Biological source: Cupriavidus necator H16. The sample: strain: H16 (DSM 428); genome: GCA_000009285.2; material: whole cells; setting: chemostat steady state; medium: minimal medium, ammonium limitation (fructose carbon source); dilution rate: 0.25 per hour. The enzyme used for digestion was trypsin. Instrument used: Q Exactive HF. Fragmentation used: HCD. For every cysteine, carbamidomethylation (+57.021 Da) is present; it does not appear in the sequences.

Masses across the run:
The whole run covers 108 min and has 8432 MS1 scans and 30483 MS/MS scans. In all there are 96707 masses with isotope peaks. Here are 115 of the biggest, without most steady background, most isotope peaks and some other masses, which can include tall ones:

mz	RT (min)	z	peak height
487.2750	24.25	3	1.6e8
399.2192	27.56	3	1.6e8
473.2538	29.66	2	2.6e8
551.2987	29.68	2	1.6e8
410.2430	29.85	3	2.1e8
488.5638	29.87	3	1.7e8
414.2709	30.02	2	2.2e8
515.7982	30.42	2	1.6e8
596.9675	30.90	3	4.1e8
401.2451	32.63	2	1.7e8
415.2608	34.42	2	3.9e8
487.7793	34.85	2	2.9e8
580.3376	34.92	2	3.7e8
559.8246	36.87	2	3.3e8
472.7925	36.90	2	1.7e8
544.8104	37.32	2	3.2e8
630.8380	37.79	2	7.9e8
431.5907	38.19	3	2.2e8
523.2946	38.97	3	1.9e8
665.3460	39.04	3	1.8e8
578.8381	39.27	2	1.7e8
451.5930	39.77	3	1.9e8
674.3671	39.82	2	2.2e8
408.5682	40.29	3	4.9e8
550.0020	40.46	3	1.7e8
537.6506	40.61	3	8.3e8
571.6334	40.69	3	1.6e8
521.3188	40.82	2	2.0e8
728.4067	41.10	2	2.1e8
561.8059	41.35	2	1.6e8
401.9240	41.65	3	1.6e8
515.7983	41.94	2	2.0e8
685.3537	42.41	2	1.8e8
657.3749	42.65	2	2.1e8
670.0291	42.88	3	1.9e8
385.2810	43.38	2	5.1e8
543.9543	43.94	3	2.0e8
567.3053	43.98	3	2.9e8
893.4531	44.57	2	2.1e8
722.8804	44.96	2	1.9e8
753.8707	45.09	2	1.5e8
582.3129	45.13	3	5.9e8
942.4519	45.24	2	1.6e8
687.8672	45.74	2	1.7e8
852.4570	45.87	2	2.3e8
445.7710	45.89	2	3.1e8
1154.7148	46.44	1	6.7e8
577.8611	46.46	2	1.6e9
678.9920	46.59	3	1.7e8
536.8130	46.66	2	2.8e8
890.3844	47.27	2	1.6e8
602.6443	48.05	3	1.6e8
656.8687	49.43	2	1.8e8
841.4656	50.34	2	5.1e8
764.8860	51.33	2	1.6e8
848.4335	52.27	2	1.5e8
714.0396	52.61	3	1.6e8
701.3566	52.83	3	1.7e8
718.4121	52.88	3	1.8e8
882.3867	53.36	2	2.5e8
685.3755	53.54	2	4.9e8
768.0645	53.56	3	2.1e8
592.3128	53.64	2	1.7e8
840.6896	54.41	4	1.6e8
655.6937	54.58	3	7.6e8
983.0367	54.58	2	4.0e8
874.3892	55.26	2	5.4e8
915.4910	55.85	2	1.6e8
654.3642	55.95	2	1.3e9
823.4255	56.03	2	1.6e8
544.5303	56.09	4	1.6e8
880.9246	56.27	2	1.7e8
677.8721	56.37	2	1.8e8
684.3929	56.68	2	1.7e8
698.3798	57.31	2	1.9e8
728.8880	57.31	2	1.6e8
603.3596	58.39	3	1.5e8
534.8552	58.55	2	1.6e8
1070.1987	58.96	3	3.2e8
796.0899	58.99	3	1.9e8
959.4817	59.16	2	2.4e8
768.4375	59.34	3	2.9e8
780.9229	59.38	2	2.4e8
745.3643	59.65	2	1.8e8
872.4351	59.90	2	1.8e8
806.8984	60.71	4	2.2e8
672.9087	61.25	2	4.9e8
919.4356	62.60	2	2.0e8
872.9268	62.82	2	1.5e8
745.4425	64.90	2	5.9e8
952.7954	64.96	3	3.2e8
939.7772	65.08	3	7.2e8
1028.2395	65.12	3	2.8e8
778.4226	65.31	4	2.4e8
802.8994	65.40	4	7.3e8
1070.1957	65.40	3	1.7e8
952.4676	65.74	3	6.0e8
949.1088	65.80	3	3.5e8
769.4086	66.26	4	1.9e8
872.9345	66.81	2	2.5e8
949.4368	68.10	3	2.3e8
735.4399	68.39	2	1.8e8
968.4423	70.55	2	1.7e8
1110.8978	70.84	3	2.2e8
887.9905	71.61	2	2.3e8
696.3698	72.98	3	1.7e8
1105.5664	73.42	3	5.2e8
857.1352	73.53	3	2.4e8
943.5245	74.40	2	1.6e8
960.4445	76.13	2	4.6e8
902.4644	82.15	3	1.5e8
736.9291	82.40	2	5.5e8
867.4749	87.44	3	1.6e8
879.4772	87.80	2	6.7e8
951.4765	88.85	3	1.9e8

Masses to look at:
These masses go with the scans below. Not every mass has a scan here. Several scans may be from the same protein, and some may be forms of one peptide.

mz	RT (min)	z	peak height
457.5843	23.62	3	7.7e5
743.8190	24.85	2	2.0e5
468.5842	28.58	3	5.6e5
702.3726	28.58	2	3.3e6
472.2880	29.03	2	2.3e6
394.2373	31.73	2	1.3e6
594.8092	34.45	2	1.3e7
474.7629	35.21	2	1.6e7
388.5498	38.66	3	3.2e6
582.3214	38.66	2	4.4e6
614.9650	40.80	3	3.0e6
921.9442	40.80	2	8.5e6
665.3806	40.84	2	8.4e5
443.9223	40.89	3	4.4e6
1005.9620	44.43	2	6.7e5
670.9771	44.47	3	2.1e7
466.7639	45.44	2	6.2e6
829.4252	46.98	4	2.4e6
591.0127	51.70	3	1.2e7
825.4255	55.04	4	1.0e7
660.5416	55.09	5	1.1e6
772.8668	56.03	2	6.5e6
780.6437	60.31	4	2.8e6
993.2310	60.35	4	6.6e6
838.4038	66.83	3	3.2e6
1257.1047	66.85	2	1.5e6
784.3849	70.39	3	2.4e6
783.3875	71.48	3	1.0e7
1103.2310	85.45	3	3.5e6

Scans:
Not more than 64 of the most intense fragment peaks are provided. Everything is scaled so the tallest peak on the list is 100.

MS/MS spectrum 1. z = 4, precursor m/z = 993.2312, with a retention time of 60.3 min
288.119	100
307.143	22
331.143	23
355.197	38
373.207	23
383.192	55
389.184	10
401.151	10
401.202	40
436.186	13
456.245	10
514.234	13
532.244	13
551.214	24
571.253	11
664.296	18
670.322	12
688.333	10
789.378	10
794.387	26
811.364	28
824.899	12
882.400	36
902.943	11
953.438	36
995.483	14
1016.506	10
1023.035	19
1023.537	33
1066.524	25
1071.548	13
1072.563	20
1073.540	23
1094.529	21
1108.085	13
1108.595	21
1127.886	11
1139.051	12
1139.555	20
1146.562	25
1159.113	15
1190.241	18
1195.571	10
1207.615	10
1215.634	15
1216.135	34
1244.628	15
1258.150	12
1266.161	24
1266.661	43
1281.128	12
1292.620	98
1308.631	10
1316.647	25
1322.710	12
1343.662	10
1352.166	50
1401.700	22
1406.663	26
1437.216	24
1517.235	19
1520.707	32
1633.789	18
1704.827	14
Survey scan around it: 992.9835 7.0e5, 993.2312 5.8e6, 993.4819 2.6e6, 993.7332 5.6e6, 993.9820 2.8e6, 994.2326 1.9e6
Fragment assignments: 307.143: y2, 436.186: y3, 551.214: y4, 664.296: y5, 811.364: y6, 882.400: y7, 953.438: y8, 1066.524: y9, 1195.571: y10, 1292.620: y11, 1406.663: y12, 1520.707: y13, 1633.789: y14, 1704.827: y15, 1281.128: y23^2, 1316.647: y24^2, 1352.166: y25^2, 1401.700: y26^2, 1437.216: y27^2, 1517.235: y28^2, 1094.529: y30^3, 1146.562: y32^3, 1190.241: y33^3, 288.119: b3, 401.202: b4, 532.244: b5, 688.333: b7, 789.378: b8, 1139.555: y21-NH3^2, 1343.662: y25-NH3^2, 383.192: b4-H2O, 514.234: b5-H2O, 571.253: b6-H2O, 670.322: b7-H2O, 373.207: a4, 331.143: int CAV, 389.184: int MGVT
Plausible peptides:
1. ADTIMGVTFCAVAAEHPLATHAALNNPELAAFIDECK selected as M+1 99%
Protein: Leucine--tRNA ligase (leuS, Q0K707)

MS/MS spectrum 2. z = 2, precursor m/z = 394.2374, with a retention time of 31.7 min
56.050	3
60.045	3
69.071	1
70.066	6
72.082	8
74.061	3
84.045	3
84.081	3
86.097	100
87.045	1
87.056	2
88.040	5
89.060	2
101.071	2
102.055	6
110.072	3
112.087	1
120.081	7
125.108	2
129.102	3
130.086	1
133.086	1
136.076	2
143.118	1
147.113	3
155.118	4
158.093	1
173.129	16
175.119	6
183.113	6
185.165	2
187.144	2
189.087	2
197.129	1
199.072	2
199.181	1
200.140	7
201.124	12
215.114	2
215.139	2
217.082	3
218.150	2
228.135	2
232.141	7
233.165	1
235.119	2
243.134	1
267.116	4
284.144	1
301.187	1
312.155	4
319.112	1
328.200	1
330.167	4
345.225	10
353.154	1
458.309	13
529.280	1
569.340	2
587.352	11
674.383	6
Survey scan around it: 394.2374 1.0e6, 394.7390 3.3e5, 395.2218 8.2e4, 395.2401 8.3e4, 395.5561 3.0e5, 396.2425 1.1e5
Fragment assignments: 175.119: y1, 232.141: y2, 345.225: y3, 458.309: y4, 587.352: y5, 674.383: y6, 201.124: b2, 330.167: b3, 158.093: y1-NH3, 215.114: y2-NH3, 328.200: y3-NH3, 569.340: y5-H2O, 183.113: b2-H2O, 312.155: b3-H2O, 173.129: a2, 189.087: int SE-CO, 199.072: int SE-H2O, 215.139: int EL-CO, 217.082: int SE, 243.134: int EL, 60.045: S immonium, 84.045: E-H2O immonium, 86.097: L/I immonium, 102.055: E immonium, 112.087: R-NH3 immonium
Plausible peptides:
1. LSELLGR 99%
Protein: Phosphoglycerate kinase, chromosomal (cbbKC, P50319) (or a close relative)

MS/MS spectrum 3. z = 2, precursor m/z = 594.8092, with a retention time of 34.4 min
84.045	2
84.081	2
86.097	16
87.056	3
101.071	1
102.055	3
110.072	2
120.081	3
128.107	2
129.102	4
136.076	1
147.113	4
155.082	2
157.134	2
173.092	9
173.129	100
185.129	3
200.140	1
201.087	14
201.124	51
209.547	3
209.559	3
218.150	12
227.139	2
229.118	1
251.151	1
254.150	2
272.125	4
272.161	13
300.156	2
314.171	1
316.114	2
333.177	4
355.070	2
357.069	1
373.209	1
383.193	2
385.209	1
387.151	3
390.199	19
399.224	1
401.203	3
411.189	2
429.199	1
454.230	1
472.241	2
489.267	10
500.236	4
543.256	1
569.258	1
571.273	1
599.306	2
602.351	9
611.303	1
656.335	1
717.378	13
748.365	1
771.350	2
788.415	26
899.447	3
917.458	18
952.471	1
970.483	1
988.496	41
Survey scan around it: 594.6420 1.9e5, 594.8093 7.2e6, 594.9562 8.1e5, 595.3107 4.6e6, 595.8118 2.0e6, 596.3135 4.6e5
Fragment assignments: 147.113: y1, 218.150: y2, 333.177: y3, 390.199: y4, 489.267: y5, 602.351: y6, 717.378: y7, 788.415: y8, 917.458: y9, 988.496: y10, 201.124: b2, 272.161: b3, 401.203: b4, 472.241: b5, 129.102: y1-H2O, 200.140: y2-H2O, 899.447: y9-H2O, 970.483: y10-H2O, 254.150: b3-H2O, 383.193: b4-H2O, 454.230: b5-H2O, 569.258: b6-H2O, 173.129: a2, 373.209: a4, 157.134: int LA-CO, 173.092: int AE-CO, 185.129: int LA, 201.087: int AE, 229.118: int DL, 272.125: int AEA, 300.156: int ADL, 314.171: int LAE, 316.114: int EAD, 385.209: int LAEA, 387.151: int AEAD, 399.224: int ADLV, 429.199: int EADL, 84.045: E-H2O immonium, 84.081: K-NH3 immonium, 86.097: L/I immonium, 102.055: E immonium
Plausible peptides:
1. SLAEADLVGDAK 99%
Protein: a variant or close relative of Phosphoglycerate kinase, chromosomal (cbbKC, P50319)

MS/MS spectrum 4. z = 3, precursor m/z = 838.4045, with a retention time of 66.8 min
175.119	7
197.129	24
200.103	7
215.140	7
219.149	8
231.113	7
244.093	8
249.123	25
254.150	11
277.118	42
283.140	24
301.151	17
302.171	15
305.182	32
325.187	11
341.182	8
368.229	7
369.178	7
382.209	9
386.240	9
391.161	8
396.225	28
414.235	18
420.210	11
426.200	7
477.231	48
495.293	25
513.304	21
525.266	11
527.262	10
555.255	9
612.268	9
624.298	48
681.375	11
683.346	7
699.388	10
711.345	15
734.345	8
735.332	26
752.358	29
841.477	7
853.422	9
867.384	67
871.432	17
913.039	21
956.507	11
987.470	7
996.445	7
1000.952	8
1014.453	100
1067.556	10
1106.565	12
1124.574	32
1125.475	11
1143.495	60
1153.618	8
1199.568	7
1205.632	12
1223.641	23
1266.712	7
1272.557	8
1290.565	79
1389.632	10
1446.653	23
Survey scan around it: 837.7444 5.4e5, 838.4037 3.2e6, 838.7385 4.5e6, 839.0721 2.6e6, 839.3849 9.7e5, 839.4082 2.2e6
Fragment assignments: 305.182: y3, 420.210: y4, 477.231: y5, 624.298: y6, 752.358: y7, 867.384: y8, 1014.453: y9, 1143.495: y10, 1290.565: y11, 1389.632: y12, 1446.653: y13, 1000.952: y18^2, 200.103: b3, 301.151: b4, 414.235: b5, 513.304: b6, 699.388: b7, 871.432: b9, 1067.556: b11, 1124.574: b12, 1223.641: b13, 734.345: y7-H2O, 735.332: y7-NH3, 996.445: y9-H2O, 1125.475: y10-H2O, 1272.557: y11-H2O, 283.140: b4-H2O, 396.225: b5-H2O, 495.293: b6-H2O, 681.375: b7-H2O, 853.422: b9-H2O, 1106.565: b12-H2O, 1205.632: b13-H2O, 386.240: a5, 197.129: int PV, 215.140: int TI, 244.093: int DQ, 249.123: int FE-CO, 254.150: int GPV, 277.118: int FE, 369.178: int N(+0.98)GPV, 391.161: int FDQ
Plausible peptides:
1. AAGTIVWN(+0.98)GPVGVFEFDQFGN(+0.98)GTK 95%
Protein: a variant or close relative of Phosphoglycerate kinase, chromosomal (cbbKC, P50319)

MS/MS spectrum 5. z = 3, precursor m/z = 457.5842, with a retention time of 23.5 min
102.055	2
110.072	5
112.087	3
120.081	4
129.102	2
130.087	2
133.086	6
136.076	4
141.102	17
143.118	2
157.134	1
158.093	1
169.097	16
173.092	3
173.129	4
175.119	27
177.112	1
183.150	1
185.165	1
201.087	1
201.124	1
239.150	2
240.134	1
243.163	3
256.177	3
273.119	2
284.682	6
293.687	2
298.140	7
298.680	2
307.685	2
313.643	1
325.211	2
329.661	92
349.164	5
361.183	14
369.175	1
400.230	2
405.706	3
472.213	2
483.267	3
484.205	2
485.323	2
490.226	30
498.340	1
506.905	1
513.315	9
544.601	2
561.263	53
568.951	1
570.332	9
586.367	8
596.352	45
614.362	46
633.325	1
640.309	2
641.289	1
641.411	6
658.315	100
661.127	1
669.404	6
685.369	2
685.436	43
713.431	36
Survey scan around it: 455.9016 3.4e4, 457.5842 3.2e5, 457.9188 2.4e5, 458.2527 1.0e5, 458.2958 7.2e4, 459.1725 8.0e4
Fragment assignments: 175.119: y1, 361.183: y3, 490.226: y4, 561.263: y5, 658.315: y6, 329.661: y6^2, 256.177: b2, 400.230: b4, 513.315: b5, 614.362: b6, 307.685: b6^2, 713.431: b7, 158.093: y1-NH3, 273.119: y2-NH3, 472.213: y4-H2O, 640.309: y6-H2O, 641.289: y6-NH3, 239.150: b2-NH3, 120.081: b2-NH3^2, 596.352: b6-H2O, 298.680: b6-H2O^2, 485.323: a5, 586.367: a6, 685.436: a7, 141.102: int PA-CO, 169.097: int PA, 173.092: int AE-CO, 173.129: int SI-CO, 201.087: int AE, 201.124: int SI, 298.140: int PAE, 369.175: int PAEA, 484.205: int PAEAD, 102.055: E immonium, 112.087: R-NH3 immonium
Plausible peptides:
1. VRGSITVPAEADR 99%
Protein: Leucine--tRNA ligase (leuS, Q0K707)

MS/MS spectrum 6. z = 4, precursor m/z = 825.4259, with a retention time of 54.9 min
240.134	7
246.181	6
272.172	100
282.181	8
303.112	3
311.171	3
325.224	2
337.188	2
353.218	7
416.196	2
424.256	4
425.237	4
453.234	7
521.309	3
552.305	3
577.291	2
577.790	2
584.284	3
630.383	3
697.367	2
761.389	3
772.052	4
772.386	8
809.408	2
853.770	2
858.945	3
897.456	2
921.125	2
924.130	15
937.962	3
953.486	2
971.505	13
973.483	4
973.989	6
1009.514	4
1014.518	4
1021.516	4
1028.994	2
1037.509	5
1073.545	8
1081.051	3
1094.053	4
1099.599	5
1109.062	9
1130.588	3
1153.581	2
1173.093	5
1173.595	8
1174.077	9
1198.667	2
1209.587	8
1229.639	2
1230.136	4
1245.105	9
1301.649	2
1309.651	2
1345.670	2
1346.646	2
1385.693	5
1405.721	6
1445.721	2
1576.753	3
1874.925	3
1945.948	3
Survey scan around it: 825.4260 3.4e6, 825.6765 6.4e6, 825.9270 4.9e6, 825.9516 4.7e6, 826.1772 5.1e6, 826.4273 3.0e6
Fragment assignments: 272.172: y2, 809.408: y15^2, 858.945: y16^2, 973.989: y18^2, 1009.514: y19^2, 1073.545: y21^2, 1109.062: y22^2, 1173.093: y23^2, 1229.639: y24^2, 1309.651: y25^2, 1014.518: y30^3, 971.505: b30^3, 240.134: b3-H2O, 337.188: b4-H2O, 521.309: b6-H2O, 282.181: int PAI, 303.112: int AAC, 353.218: int PAIA, 416.196: int IAAC, 424.256: int PAIAA, 584.284: int PAIAAC, 1173.595: y23^2 13C, 1230.136: y24^2 13C
Plausible peptides:
1. ASVPAIAACLQAGAAVMVTSHLGRPQEGAPDPR 90%
Protein: Phosphoglycerate kinase, chromosomal (cbbKC, P50319) (or a close relative)

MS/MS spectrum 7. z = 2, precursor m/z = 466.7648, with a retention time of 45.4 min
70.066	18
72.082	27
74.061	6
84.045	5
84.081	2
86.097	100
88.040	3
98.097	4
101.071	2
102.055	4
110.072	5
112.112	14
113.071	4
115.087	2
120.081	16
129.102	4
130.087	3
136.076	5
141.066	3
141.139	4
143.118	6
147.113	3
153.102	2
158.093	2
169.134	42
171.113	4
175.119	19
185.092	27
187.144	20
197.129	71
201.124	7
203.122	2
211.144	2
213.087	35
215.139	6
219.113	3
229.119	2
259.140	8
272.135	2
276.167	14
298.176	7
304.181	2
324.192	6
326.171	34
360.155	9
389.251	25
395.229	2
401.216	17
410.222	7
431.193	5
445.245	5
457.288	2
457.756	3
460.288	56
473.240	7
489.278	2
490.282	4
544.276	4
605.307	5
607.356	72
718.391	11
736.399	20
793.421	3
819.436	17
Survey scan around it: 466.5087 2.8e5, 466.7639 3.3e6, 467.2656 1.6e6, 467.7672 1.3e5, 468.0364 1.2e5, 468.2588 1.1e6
Fragment assignments: 175.119: y1, 490.282: y4, 605.307: y5, 718.391: y6, 819.436: y7, 410.222: y7^2, 215.139: b2, 158.093: y1-NH3, 401.216: y7-H2O^2, 197.129: b2-H2O, 187.144: a2, 457.756: precursor-H2O^2, 431.193: int LDMA, 74.061: T immonium, 86.097: L/I immonium, 88.040: D immonium
Plausible peptides:
1. ITLDMALR 40%
2. TIIDIMAR 35%
More than one sequence is compatible with the scan.

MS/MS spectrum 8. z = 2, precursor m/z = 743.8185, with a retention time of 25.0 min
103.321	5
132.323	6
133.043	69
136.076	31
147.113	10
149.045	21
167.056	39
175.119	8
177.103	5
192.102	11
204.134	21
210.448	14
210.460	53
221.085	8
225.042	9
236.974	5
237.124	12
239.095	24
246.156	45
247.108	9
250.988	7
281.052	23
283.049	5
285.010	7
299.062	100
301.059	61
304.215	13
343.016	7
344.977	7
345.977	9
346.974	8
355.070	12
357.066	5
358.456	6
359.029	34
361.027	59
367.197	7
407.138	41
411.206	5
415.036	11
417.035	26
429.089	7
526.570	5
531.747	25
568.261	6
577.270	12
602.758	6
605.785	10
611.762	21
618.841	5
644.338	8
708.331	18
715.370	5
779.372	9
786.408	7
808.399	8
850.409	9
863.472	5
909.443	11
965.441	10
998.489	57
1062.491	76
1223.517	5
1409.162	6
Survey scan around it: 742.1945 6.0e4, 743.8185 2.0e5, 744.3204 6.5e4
Fragment assignments: 175.119: y1, 246.156: y2, 708.331: y6, 779.372: y7, 850.409: y8, 965.441: y9, 1062.491: y10, 531.747: y10^2, 611.762: y11^2, 644.338: y6-CH4SO, 715.370: y7-CH4SO, 786.408: y8-CH4SO, 998.489: y10-CH4SO, 602.758: y11-H2O^2, 247.108: b2-H2O, 407.138: b3-H2O, 237.124: a2, 133.043: C(cam) immonium, 136.076: Y immonium
Plausible peptides:
1. YTCPDAATM(+15.99)VDAR 99%
Protein: Leucine--tRNA ligase (leuS, Q0K707)

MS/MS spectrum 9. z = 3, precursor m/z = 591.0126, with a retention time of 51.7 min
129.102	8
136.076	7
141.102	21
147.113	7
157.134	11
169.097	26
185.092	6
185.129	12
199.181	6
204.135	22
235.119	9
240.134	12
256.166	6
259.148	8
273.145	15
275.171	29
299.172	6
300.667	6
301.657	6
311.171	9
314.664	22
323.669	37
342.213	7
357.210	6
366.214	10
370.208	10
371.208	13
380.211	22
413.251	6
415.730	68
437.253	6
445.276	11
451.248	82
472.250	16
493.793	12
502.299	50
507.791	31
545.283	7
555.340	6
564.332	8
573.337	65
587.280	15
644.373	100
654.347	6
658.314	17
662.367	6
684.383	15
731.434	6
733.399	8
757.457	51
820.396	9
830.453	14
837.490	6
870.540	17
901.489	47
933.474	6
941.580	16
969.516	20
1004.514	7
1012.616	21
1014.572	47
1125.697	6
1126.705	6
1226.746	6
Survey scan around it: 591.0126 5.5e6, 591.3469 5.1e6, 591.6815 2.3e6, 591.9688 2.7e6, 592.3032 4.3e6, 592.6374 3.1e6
Fragment assignments: 147.113: y1, 204.135: y2, 275.171: y3, 445.276: y5, 502.299: y6, 573.337: y7, 644.373: y8, 757.457: y9, 870.540: y10, 941.580: y11, 1012.616: y12, 1125.697: y13, 1226.746: y14, 837.490: y19^2, 169.097: b2, 240.134: b3, 311.171: b4, 545.283: b6, 273.145: b6^2, 323.669: b7^2, 380.211: b8^2, 830.453: b9, 415.730: b9^2, 901.489: b10, 451.248: b10^2, 1014.572: b11, 507.791: b11^2, 564.332: b12^2, 129.102: y1-H2O, 314.664: b7-H2O^2, 371.208: b8-H2O^2, 141.102: a2, 157.134: int LA-CO, 185.129: int LA, 235.119: int PH, 256.166: int LAA, 299.172: int AGGL, 1126.705: y13 13C
Plausible peptides:
1. PAAAPHTLAALLAAGGLAGK 99%
Protein: Phosphoglycerate kinase, chromosomal (cbbKC, P50319)

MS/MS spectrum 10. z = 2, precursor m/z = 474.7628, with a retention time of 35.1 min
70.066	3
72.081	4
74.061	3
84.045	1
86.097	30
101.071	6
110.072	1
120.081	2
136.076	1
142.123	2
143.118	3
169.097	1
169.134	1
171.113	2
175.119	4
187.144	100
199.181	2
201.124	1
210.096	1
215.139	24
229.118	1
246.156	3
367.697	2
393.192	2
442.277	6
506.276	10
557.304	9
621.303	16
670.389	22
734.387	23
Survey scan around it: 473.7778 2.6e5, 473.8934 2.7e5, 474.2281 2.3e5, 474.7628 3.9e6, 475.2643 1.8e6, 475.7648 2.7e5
Fragment assignments: 175.119: y1, 246.156: y2, 393.192: y3, 506.276: y4, 621.303: y5, 734.387: y6, 367.697: y6^2, 215.139: b2, 442.277: y4-CH4SO, 557.304: y5-CH4SO, 670.389: y6-CH4SO, 74.061: a1, 187.144: a2, 201.124: int ID-CO, 229.118: int ID, 86.097: L/I immonium
Plausible peptides:
1. TIIDIM(+15.99)AR 99%
Protein: a variant or close relative of Phosphoglycerate kinase, chromosomal (cbbKC, P50319)

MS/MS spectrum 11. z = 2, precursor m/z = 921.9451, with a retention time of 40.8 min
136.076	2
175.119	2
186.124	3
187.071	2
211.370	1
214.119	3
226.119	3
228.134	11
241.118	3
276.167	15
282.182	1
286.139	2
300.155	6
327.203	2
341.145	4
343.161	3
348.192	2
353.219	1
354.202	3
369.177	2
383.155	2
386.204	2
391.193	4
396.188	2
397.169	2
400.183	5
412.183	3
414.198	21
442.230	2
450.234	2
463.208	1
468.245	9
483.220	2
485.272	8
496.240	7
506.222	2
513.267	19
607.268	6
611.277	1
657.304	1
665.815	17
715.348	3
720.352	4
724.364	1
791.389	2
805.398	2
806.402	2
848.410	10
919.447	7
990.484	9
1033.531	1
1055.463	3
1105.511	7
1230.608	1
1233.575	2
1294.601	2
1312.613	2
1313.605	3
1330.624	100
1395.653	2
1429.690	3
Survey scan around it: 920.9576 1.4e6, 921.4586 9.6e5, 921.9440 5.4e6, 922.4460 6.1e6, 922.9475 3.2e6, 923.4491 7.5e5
Fragment assignments: 175.119: y1, 276.167: y2, 391.193: y3, 506.222: y4, 607.268: y5, 720.352: y6, 791.389: y7, 848.410: y8, 919.447: y9, 990.484: y10, 1105.511: y11, 1233.575: y12, 1330.624: y13, 665.815: y13^2, 1429.690: y14, 715.348: y14^2, 187.071: b2, 300.155: b3, 414.198: b4, 513.267: b5, 1312.613: y13-H2O, 1313.605: y13-NH3, 657.304: y13-NH3^2, 396.188: b4-H2O, 397.169: b4-NH3, 496.240: b5-NH3, 386.204: a4, 485.272: a5, 186.124: int NV-CO, 214.119: int NV, 226.119: int PQ, 228.134: int LN, 327.203: int LNV, 341.145: int PQD, 343.161: int DLN, 412.183: int PQDA, 442.230: int DLNV, 483.220: int PQDAA
Plausible peptides:
1. ADLNVPQDAAGAITDDTR 99%
Protein: Phosphoglycerate kinase, chromosomal (cbbKC, P50319)

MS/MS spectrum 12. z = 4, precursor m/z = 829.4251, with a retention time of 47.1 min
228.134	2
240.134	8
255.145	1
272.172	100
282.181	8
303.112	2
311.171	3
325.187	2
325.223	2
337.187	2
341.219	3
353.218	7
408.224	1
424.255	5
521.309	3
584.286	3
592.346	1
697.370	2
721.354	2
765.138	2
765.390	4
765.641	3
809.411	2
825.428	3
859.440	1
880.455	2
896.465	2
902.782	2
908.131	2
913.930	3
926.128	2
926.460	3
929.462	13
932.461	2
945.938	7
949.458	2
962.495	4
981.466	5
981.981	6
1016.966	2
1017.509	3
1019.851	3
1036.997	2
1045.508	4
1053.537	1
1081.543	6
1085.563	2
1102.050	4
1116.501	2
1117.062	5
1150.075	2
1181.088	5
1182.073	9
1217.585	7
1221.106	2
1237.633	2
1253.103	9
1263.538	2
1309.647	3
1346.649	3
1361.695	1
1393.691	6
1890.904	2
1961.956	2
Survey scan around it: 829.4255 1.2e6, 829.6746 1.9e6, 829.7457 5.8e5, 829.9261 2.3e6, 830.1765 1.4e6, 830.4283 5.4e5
Relative to scan 6, the neutral mass is about 16.00 Da heavier. Shared peaks include scan 6's y2 and y15^2. Shifted by that mass, divided by the ion's charge: that scan's y19^2 to 1017.509, y21^2 to 1081.543, y22^2 to 1117.062, y23^2 to 1181.088, y24^2 to 1237.633.
Fragment assignments: 272.172: y2, 809.411: y15^2, 932.461: y17^2, 1017.509: y19^2, 1081.543: y21^2, 1117.062: y22^2, 1181.088: y23^2, 1237.633: y24^2, 825.428: y24^3, 926.128: y27^3, 1019.851: y30^3, 765.138: y30^4, 255.145: y2-NH3, 240.134: b3-H2O, 337.187: b4-H2O, 408.224: b5-H2O, 521.309: b6-H2O, 592.346: b7-H2O, 282.181: int PAI, 303.112: int AAC, 353.218: int PAIA, 424.255: int PAIAA, 584.286: int PAIAAC, 765.390: y30^4 13C, 765.641: y30^4 13C2, 926.460: y27^3 13C
Plausible peptides:
1. ASVPAIAACLQAGAAVM(+15.99)VTSHLGRPQEGAPDPR 90%
Protein: Phosphoglycerate kinase, chromosomal (cbbKC, P50319) (or a close relative)

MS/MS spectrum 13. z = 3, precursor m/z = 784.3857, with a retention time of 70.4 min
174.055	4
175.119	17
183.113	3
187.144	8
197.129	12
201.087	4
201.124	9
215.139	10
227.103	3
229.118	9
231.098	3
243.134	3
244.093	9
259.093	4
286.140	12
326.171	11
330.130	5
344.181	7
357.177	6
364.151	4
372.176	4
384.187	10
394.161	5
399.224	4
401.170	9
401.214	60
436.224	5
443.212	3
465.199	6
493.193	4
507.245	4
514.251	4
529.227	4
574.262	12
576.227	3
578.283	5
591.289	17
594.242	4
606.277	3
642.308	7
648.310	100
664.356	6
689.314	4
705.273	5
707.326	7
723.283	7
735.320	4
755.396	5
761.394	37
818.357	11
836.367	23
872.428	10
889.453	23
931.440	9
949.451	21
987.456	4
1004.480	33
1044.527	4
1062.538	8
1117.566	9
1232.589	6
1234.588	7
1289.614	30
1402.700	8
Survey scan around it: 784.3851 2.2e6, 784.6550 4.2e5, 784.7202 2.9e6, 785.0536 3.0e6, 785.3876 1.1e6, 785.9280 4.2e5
Fragment assignments: 175.119: y1, 401.214: y3, 591.289: y4, 648.310: y5, 761.394: y6, 889.453: y7, 1004.480: y8, 1117.566: y9, 1232.589: y10, 1289.614: y11, 1402.700: y12, 215.139: b2, 344.181: b3, 507.245: b4, 578.283: b5, 707.326: b6, 836.367: b7, 949.451: b8, 1062.538: b9, 1234.588: b11, 384.187: y3-NH3, 574.262: y4-NH3, 872.428: y7-NH3, 436.224: y7-H2O^2, 987.456: y8-NH3, 197.129: b2-H2O, 326.171: b3-H2O, 689.314: b6-H2O, 818.357: b7-H2O, 931.440: b8-H2O, 1044.527: b9-H2O, 187.144: a2, 201.087: int AE, 201.124: int DL-CO, 227.103: int PE, 229.118: int DL, 231.098: int TE, 243.134: int EL, 244.093: int DQ, 259.093: int EE, 286.140: int LGD, 330.130: int AEE, 357.177: int LDQ, 364.151: int EYA, 372.176: int EEL, 394.161: int TEY, 399.224: int LLGD, 401.170: int GDLD, 443.212: int AEEL, 465.199: int TEYA, 493.193: int EYAE
Plausible peptides:
1. ITEYAEELLGDLDQLGW(+3.99)PER 90%
Protein: Leucine--tRNA ligase (leuS, Q0K707)

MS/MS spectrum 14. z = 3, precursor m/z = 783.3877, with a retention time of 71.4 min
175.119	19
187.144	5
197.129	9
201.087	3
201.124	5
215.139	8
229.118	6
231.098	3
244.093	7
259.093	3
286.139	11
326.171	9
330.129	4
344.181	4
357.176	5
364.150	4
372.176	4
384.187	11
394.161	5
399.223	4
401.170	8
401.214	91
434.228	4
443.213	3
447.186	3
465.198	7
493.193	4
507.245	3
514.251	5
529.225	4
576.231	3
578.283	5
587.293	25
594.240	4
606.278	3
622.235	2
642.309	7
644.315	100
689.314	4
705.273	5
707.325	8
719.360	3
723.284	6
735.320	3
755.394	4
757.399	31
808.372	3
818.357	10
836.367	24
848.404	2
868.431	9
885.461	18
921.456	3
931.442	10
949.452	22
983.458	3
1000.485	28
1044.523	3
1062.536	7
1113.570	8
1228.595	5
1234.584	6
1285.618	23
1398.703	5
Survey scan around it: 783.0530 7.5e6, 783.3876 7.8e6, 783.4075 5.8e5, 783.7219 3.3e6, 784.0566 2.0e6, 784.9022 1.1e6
Fragment assignments: 175.119: y1, 401.214: y3, 587.293: y4, 644.315: y5, 757.399: y6, 885.461: y7, 1000.485: y8, 1113.570: y9, 1228.595: y10, 1285.618: y11, 1398.703: y12, 215.139: b2, 344.181: b3, 507.245: b4, 578.283: b5, 707.325: b6, 836.367: b7, 949.452: b8, 1062.536: b9, 1234.584: b11, 384.187: y3-NH3, 868.431: y7-NH3, 434.228: y7-H2O^2, 983.458: y8-NH3, 197.129: b2-H2O, 326.171: b3-H2O, 689.314: b6-H2O, 818.357: b7-H2O, 931.442: b8-H2O, 1044.523: b9-H2O, 187.144: a2, 808.372: a7, 921.456: a8, 201.087: int AE, 201.124: int DL-CO, 229.118: int DL, 231.098: int TE, 244.093: int DQ, 259.093: int EE, 286.139: int LGD, 330.129: int AEE, 357.176: int LDQ, 364.150: int EYA, 372.176: int EEL, 394.161: int TEY, 399.223: int LLGD, 443.213: int AEEL, 465.198: int TEYA, 493.193: int EYAE
Plausible peptides:
1. ITEYAEELLGDLDQLGWPER selected as M+1 99%
Protein: Leucine--tRNA ligase (leuS, Q0K707)

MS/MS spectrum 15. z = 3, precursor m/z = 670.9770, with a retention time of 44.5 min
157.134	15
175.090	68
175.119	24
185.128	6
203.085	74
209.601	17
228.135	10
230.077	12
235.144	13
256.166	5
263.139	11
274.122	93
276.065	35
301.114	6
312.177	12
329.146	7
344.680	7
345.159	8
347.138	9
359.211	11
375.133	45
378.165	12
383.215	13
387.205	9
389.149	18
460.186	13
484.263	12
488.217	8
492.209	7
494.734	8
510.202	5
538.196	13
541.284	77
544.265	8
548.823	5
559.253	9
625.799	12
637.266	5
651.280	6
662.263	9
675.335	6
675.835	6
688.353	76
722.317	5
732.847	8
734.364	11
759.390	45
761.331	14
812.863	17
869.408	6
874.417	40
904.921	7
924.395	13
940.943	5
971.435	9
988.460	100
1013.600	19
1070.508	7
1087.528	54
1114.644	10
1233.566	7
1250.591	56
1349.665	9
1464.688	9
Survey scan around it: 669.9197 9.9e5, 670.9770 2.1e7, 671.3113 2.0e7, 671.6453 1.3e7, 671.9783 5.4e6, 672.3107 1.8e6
Fragment assignments: 175.119: y1, 312.177: y2, 383.215: y3, 484.263: y4, 541.284: y5, 688.353: y6, 344.680: y6^2, 759.390: y7, 874.417: y8, 988.460: y9, 494.734: y9^2, 1087.528: y10, 544.265: y10^2, 1250.591: y11, 625.799: y11^2, 1349.665: y12, 675.335: y12^2, 1464.688: y13, 732.847: y13^2, 812.863: y14^2, 869.408: y15^2, 904.921: y16^2, 203.085: b2, 274.122: b3, 387.205: b4, 662.263: b6, 761.331: b7, 924.395: b8, 971.435: y9-NH3, 1070.508: y10-NH3, 1233.566: y11-NH3, 175.090: a2, 359.211: a4, 157.134: int AL-CO, 185.128: int AL, 230.077: int ND, 235.144: int VY-CO, 256.166: int AAL, 263.139: int VY, 276.065: int CD, 301.114: int NDA, 329.146: int VND, 345.159: int ALC, 375.133: int CDV, 378.165: int DVY, 389.149: int LCD, 460.186: int ALCD, 488.217: int LCDV, 492.209: int YVND, 538.196: int CDVY, 675.835: y12^2 13C
Plausible peptides:
1. MAALCDVYVNDAFGTAHR 99%
Protein: Phosphoglycerate kinase, chromosomal (cbbKC, P50319) (or a close relative)

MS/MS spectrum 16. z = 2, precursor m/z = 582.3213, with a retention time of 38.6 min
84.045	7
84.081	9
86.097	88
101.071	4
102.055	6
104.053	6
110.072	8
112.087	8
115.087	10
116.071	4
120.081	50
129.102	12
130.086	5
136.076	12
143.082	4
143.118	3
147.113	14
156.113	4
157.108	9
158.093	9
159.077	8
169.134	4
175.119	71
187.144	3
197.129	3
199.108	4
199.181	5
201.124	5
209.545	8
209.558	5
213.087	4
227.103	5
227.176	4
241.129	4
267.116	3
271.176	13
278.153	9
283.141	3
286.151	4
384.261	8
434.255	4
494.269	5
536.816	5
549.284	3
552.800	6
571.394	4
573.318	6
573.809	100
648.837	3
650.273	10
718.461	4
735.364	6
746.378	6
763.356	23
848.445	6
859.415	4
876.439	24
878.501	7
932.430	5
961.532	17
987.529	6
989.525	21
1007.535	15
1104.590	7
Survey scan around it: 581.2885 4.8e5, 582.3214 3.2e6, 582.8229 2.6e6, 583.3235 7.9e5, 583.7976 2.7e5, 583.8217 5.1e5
Fragment assignments: 175.119: y1, 571.394: y5, 718.461: y6, 878.501: y7, 1007.535: y8, 286.151: b2, 650.273: b5, 763.356: b6, 876.439: b7, 989.525: b8, 157.108: y1-H2O, 158.093: y1-NH3, 271.176: y2-NH3, 384.261: y3-NH3, 859.415: b7-NH3, 735.364: a6, 848.445: a7, 961.532: a8, 573.318: precursor-H2O^2, 573.809: precursor-NH3^2, 199.181: int IL-CO, 227.176: int IL, 84.045: E-H2O immonium, 86.097: L/I immonium, 102.055: E immonium, 112.087: R-NH3 immonium, 120.081: F immonium
Plausible peptides:
1. RECFGILLR 99%
Protein: Leucine--tRNA ligase (leuS, Q0K707)

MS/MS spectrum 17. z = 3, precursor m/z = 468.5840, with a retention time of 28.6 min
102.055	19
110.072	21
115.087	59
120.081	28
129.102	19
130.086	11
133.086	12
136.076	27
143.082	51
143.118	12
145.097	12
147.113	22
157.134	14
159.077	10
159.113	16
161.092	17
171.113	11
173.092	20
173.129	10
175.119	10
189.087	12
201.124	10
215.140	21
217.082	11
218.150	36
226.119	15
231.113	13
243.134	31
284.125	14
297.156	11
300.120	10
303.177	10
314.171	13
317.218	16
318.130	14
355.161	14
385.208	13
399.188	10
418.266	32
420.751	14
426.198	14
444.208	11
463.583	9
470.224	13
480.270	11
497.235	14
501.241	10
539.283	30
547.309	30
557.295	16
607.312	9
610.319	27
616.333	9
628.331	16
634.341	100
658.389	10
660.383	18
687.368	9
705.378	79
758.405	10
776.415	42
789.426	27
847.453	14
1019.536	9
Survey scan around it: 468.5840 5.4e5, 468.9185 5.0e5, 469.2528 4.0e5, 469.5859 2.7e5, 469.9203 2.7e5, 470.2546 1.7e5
Fragment assignments: 147.113: y1, 218.150: y2, 317.218: y3, 159.113: y3^2, 418.266: y4, 547.309: y5, 634.341: y6, 705.378: y7, 776.415: y8, 847.453: y9, 1019.536: y11, 143.082: b2, 385.208: b4, 557.295: b6, 628.331: b7, 129.102: y1-H2O, 130.086: y1-NH3, 201.124: y2-NH3, 616.333: y6-H2O, 687.368: y7-H2O, 758.405: y8-H2O, 539.283: b6-H2O, 610.319: b7-H2O, 115.087: a2, 143.118: int VA-CO, 145.097: int AT-CO, 159.077: int AS, 171.113: int VA, 173.092: int AT, 189.087: int SE-CO, 215.140: int IE-CO, 217.082: int SE, 243.134: int IE, 300.120: int SET-H2O, 314.171: int AIE, 318.130: int SET, 102.055: E immonium
Plausible peptides:
1. AAIEATAAASETVAK 99%
Protein: Leucine--tRNA ligase (leuS, Q0K707)

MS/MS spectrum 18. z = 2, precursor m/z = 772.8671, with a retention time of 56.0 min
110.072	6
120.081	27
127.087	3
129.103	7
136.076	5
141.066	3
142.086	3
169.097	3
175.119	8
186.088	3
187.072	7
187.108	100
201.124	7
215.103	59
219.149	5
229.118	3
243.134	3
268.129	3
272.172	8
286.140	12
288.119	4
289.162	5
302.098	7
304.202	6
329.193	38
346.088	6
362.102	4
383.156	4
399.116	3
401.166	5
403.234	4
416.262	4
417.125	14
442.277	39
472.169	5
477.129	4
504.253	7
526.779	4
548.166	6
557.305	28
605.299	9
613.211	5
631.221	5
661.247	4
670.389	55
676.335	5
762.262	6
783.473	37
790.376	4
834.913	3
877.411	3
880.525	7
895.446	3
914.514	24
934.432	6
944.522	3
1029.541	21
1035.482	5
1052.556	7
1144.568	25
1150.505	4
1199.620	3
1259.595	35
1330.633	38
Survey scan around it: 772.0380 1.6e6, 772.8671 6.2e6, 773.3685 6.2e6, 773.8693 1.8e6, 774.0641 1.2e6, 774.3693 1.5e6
Fragment assignments: 175.119: y1, 272.172: y2, 329.193: y3, 442.277: y4, 557.305: y5, 670.389: y6, 783.473: y7, 914.514: y8, 1029.541: y9, 1144.568: y10, 1259.595: y11, 1330.633: y12, 215.103: b2, 286.140: b3, 401.166: b4, 631.221: b6, 762.262: b7, 268.129: b3-H2O, 383.156: b4-H2O, 613.211: b6-H2O, 187.108: a2, 187.072: int AD, 201.124: int LD-CO, 229.118: int LD, 302.098: int ADD, 346.088: int DDD, 362.102: int DDM, 417.125: int ADDD, 477.129: int DDDM
Plausible peptides:
1. DVADDDMILDIGPR 99%
Protein: a variant or close relative of Phosphoglycerate kinase, chromosomal (cbbKC, P50319)

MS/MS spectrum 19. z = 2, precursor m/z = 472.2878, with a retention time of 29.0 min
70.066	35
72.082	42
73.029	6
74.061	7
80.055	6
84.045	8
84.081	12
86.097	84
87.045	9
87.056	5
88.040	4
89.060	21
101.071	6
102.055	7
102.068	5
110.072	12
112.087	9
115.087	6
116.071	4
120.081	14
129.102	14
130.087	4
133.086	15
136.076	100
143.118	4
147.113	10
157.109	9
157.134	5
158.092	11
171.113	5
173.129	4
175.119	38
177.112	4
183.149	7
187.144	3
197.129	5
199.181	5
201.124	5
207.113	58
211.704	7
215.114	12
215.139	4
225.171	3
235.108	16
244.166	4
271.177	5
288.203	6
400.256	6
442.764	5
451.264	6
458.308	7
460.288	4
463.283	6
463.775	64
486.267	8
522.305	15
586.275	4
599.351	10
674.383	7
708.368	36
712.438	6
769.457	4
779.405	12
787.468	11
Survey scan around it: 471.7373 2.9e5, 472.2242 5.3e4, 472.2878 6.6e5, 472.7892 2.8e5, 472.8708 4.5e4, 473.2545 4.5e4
Compared with scan 2, the neutral mass is about 156.10 Da heavier. Shared peaks include scan 2's y1, y4 and y6. Moved by the same mass: that scan's b3 to 486.267 (b4 here).
Fragment assignments: 175.119: y1, 458.308: y4, 674.383: y6, 787.468: y7, 486.267: b4, 599.351: b5, 712.438: b6, 769.457: b7, 157.109: y1-H2O, 158.092: y1-NH3, 215.114: y2-NH3, 463.283: precursor-H2O^2, 463.775: precursor-NH3^2, 84.045: E-H2O immonium, 86.097: L/I immonium, 102.055: E immonium, 112.087: R-NH3 immonium
Plausible peptides:
1. RLSELLGR 99%
Protein: Phosphoglycerate kinase, chromosomal (cbbKC, P50319) (or a close relative)
Probably mixed in: YAGEAYLR, 2+, precursor 471.74. Ions: 235.108: b2, 288.203: y2, 451.264: y3, 522.305: y4, 708.368: y6, 779.405: y7

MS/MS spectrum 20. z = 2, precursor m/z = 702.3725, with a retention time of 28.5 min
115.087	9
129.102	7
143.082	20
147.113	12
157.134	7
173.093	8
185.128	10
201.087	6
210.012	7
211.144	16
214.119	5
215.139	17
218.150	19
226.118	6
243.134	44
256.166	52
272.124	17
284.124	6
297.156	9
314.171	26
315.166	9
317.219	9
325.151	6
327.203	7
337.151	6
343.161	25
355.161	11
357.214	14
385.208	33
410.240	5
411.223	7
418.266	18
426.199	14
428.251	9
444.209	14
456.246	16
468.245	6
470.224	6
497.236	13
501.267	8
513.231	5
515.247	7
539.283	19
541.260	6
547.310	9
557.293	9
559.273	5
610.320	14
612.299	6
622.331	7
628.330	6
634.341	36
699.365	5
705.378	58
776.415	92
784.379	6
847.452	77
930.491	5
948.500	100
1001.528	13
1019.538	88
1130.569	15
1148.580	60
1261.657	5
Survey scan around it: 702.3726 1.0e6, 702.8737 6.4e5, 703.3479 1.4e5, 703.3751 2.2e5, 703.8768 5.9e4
The same neutral mass as scan 17, at another charge and at about the same time. Shared peaks include scan 17's y3, y4, y5, y6, y7, y8, y9 and y11.
Fragment assignments: 147.113: y1, 218.150: y2, 317.219: y3, 418.266: y4, 547.310: y5, 634.341: y6, 705.378: y7, 776.415: y8, 847.452: y9, 948.500: y10, 1019.538: y11, 1148.580: y12, 1261.657: y13, 143.082: b2, 256.166: b3, 385.208: b4, 456.246: b5, 557.293: b6, 628.330: b7, 699.365: b8, 129.102: y1-H2O, 930.491: y10-H2O, 1001.528: y11-H2O, 501.267: y11-H2O^2, 1130.569: y12-H2O, 622.331: y13-H2O^2, 539.283: b6-H2O, 610.320: b7-H2O, 115.087: a2, 357.214: a4, 428.251: a5, 157.134: int AI-CO, 173.093: int AT, 185.128: int AI, 201.087: int EA, 214.119: int AAA, 215.139: int IE-CO, 243.134: int IE, 314.171: int AIE, 315.166: int ATAA
Plausible peptides:
1. AAIEATAAASETVAK 99%
Protein: Leucine--tRNA ligase (leuS, Q0K707)

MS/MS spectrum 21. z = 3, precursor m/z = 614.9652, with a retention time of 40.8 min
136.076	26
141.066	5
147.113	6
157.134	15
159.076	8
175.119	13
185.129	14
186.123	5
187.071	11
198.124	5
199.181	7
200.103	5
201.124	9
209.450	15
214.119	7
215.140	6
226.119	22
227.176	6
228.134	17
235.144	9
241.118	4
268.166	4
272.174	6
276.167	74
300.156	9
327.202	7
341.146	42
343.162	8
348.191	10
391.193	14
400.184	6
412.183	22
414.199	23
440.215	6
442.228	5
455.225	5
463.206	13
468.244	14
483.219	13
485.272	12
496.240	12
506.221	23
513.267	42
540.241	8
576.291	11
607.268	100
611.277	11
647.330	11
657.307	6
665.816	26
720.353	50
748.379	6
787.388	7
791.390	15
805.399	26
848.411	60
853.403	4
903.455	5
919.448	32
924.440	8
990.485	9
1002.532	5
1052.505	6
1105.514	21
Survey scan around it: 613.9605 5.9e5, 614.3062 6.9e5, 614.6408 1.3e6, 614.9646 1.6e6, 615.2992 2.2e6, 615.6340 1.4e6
The same neutral mass as scan 11, at another charge and at about the same time. The peaks in common include that scan's y5, y6, y7, y8, y9, y10, y11 and y13^2.
Fragment assignments: 175.119: y1, 276.167: y2, 391.193: y3, 506.221: y4, 607.268: y5, 720.353: y6, 791.390: y7, 848.411: y8, 919.448: y9, 990.485: y10, 1105.514: y11, 665.816: y13^2, 187.071: b2, 300.156: b3, 414.199: b4, 513.267: b5, 853.403: b8, 924.440: b9, 1052.505: b11, 657.307: y13-NH3^2, 496.240: b5-NH3, 159.076: a2, 485.272: a5, 186.123: int NV-CO, 198.124: int PQ-CO, 200.103: int AAG, 214.119: int NV, 215.140: int IT, 226.119: int PQ, 228.134: int LN, 327.202: int LNV, 341.146: int PQD, 343.162: int DLN, 412.183: int PQDA, 440.215: int VPQD, 442.228: int DLNV, 483.219: int PQDAA, 540.241: int PQDAAG
Plausible peptides:
1. ADLNVPQDAAGAITDDTR 99%
Protein: Phosphoglycerate kinase, chromosomal (cbbKC, P50319)
Probably mixed in: IAYVTGGM(+15.99)GGIGTAICQR, 3+, precursor 614.31. Ions: 185.129: b2, 348.191: b3, 463.206: y3, 576.291: y4, 647.330: y5, 748.379: y6, 805.399: y7

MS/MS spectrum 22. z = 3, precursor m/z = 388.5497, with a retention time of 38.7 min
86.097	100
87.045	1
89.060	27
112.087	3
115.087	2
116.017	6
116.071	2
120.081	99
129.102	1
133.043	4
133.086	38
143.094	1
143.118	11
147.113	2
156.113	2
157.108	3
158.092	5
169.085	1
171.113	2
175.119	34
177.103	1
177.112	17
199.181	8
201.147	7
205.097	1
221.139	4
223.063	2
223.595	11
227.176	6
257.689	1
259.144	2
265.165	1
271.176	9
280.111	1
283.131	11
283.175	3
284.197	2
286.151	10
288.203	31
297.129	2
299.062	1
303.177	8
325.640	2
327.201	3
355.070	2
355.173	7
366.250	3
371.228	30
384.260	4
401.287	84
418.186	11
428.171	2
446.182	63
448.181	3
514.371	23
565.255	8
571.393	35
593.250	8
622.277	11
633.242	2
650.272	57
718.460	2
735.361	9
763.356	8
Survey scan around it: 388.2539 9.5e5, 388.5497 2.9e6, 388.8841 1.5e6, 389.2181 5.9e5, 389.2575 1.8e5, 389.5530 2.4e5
Same neutral mass as scan 16, at another charge and at about the same time. The peaks in common include that scan's b2, b5, b6, y1, y5 and y6.
Fragment assignments: 175.119: y1, 288.203: y2, 401.287: y3, 201.147: y3^2, 514.371: y4, 257.689: y4^2, 571.393: y5, 718.460: y6, 286.151: b2, 446.182: b3, 223.595: b3^2, 593.250: b4, 297.129: b4^2, 650.272: b5, 325.640: b5^2, 763.356: b6, 157.108: y1-H2O, 158.092: y1-NH3, 271.176: y2-NH3, 384.260: y3-NH3, 428.171: b3-H2O, 633.242: b5-NH3, 418.186: a3, 565.255: a4, 622.277: a5, 735.361: a6, 143.118: int GI-CO, 171.113: int GI, 177.103: int FG-CO, 199.181: int IL-CO, 205.097: int FG, 227.176: int IL, 284.197: int GIL, 86.097: L/I immonium, 112.087: R-NH3 immonium, 120.081: F immonium, 133.043: C(cam) immonium
Plausible peptides:
1. RECFGILLR 99%
Protein: Leucine--tRNA ligase (leuS, Q0K707)

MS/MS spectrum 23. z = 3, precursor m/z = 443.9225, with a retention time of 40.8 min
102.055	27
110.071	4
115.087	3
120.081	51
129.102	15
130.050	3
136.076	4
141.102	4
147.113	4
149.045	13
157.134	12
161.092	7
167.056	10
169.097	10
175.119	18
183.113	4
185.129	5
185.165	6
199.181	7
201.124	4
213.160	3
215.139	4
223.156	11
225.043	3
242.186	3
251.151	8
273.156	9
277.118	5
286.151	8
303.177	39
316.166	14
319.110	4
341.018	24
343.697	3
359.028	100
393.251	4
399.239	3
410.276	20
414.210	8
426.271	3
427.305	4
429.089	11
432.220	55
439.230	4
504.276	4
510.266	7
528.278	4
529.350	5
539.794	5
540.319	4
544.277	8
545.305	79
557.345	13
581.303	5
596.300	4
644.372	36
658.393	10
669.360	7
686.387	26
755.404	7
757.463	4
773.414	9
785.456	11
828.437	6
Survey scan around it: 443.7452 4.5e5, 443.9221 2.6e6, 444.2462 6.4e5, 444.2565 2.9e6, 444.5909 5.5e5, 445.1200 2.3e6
Fragment assignments: 175.119: y1, 303.177: y2, 432.220: y3, 545.305: y4, 273.156: y4^2, 644.372: y5, 773.414: y6, 242.186: b2, 410.276: b4, 557.345: b5, 686.387: b6, 343.697: b6^2, 785.456: b7, 286.151: y2-NH3, 414.210: y3-H2O, 528.278: y4-NH3, 755.404: y6-H2O, 393.251: b4-NH3, 540.319: b5-NH3, 669.360: b6-NH3, 529.350: a5, 658.393: a6, 757.463: a7, 141.102: int PA-CO, 169.097: int PA, 185.165: int VL-CO, 213.160: int VL, 277.118: int FE, 316.166: int PAF, 544.277: int PAFEV, 102.055: E immonium, 120.081: F immonium
Plausible peptides:
1. KLPAFEVLEQR 99%
Protein: a variant or close relative of Phosphoglycerate kinase, chromosomal (cbbKC, P50319)

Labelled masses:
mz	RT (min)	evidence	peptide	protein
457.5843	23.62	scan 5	VRGSITVPAEADR	leuS
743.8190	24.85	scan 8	YTCPDAATM(+15.99)VDAR	leuS
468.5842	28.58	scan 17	AAIEATAAASETVAK	leuS
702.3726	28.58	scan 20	AAIEATAAASETVAK	leuS
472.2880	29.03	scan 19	RLSELLGR	cbbKC (or a close relative)
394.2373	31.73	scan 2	LSELLGR	cbbKC (or a close relative)
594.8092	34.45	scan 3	SLAEADLVGDAK	a variant or close relative of cbbKC
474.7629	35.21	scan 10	TIIDIM(+15.99)AR	a variant or close relative of cbbKC
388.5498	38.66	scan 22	RECFGILLR	leuS
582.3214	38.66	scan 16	RECFGILLR	leuS
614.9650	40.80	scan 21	ADLNVPQDAAGAITDDTR	cbbKC
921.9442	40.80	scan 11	ADLNVPQDAAGAITDDTR	cbbKC
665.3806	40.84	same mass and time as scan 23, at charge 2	KLPAFEVLEQR	a variant or close relative of cbbKC
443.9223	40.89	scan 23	KLPAFEVLEQR	a variant or close relative of cbbKC
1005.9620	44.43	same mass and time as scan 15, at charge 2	MAALCDVYVNDAFGTAHR	cbbKC (or a close relative)
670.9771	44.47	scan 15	MAALCDVYVNDAFGTAHR	cbbKC (or a close relative)
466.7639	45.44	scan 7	ITLDMALR (only a guess)	-
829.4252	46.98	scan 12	ASVPAIAACLQAGAAVM(+15.99)VTSHLGRPQEGAPDPR	cbbKC (or a close relative)
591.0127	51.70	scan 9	PAAAPHTLAALLAAGGLAGK	cbbKC
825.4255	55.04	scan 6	ASVPAIAACLQAGAAVMVTSHLGRPQEGAPDPR	cbbKC (or a close relative)
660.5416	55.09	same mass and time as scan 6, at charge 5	ASVPAIAACLQAGAAVMVTSHLGRPQEGAPDPR	cbbKC (or a close relative)
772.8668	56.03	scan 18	DVADDDMILDIGPR	a variant or close relative of cbbKC
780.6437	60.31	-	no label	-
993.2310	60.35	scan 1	ADTIMGVTFCAVAAEHPLATHAALNNPELAAFIDECK selected as M+1	leuS
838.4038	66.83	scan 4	AAGTIVWN(+0.98)GPVGVFEFDQFGN(+0.98)GTK	a variant or close relative of cbbKC
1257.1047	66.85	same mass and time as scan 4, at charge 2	AAGTIVWN(+0.98)GPVGVFEFDQFGN(+0.98)GTK	a variant or close relative of cbbKC
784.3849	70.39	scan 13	ITEYAEELLGDLDQLGW(+3.99)PER	leuS
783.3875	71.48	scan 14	ITEYAEELLGDLDQLGWPER selected as M+1	leuS
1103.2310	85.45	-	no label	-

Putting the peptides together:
- Scans 1, 5, 8, 13, 14, 16, 17, 20 and 22: 6 peptides of Leucine--tRNA ligase (leuS, Q0K707). These scans cover residues 671-690, 733-769, 991-1003, 1232-1240 and 1294-1321 of its 1343 residues.
- Scans 2, 3, 4, 6, 9, 10, 11, 12, 15, 18, 19, 21 and 23: 11 peptides of Phosphoglycerate kinase, chromosomal (cbbKC, P50319) or of its close relatives.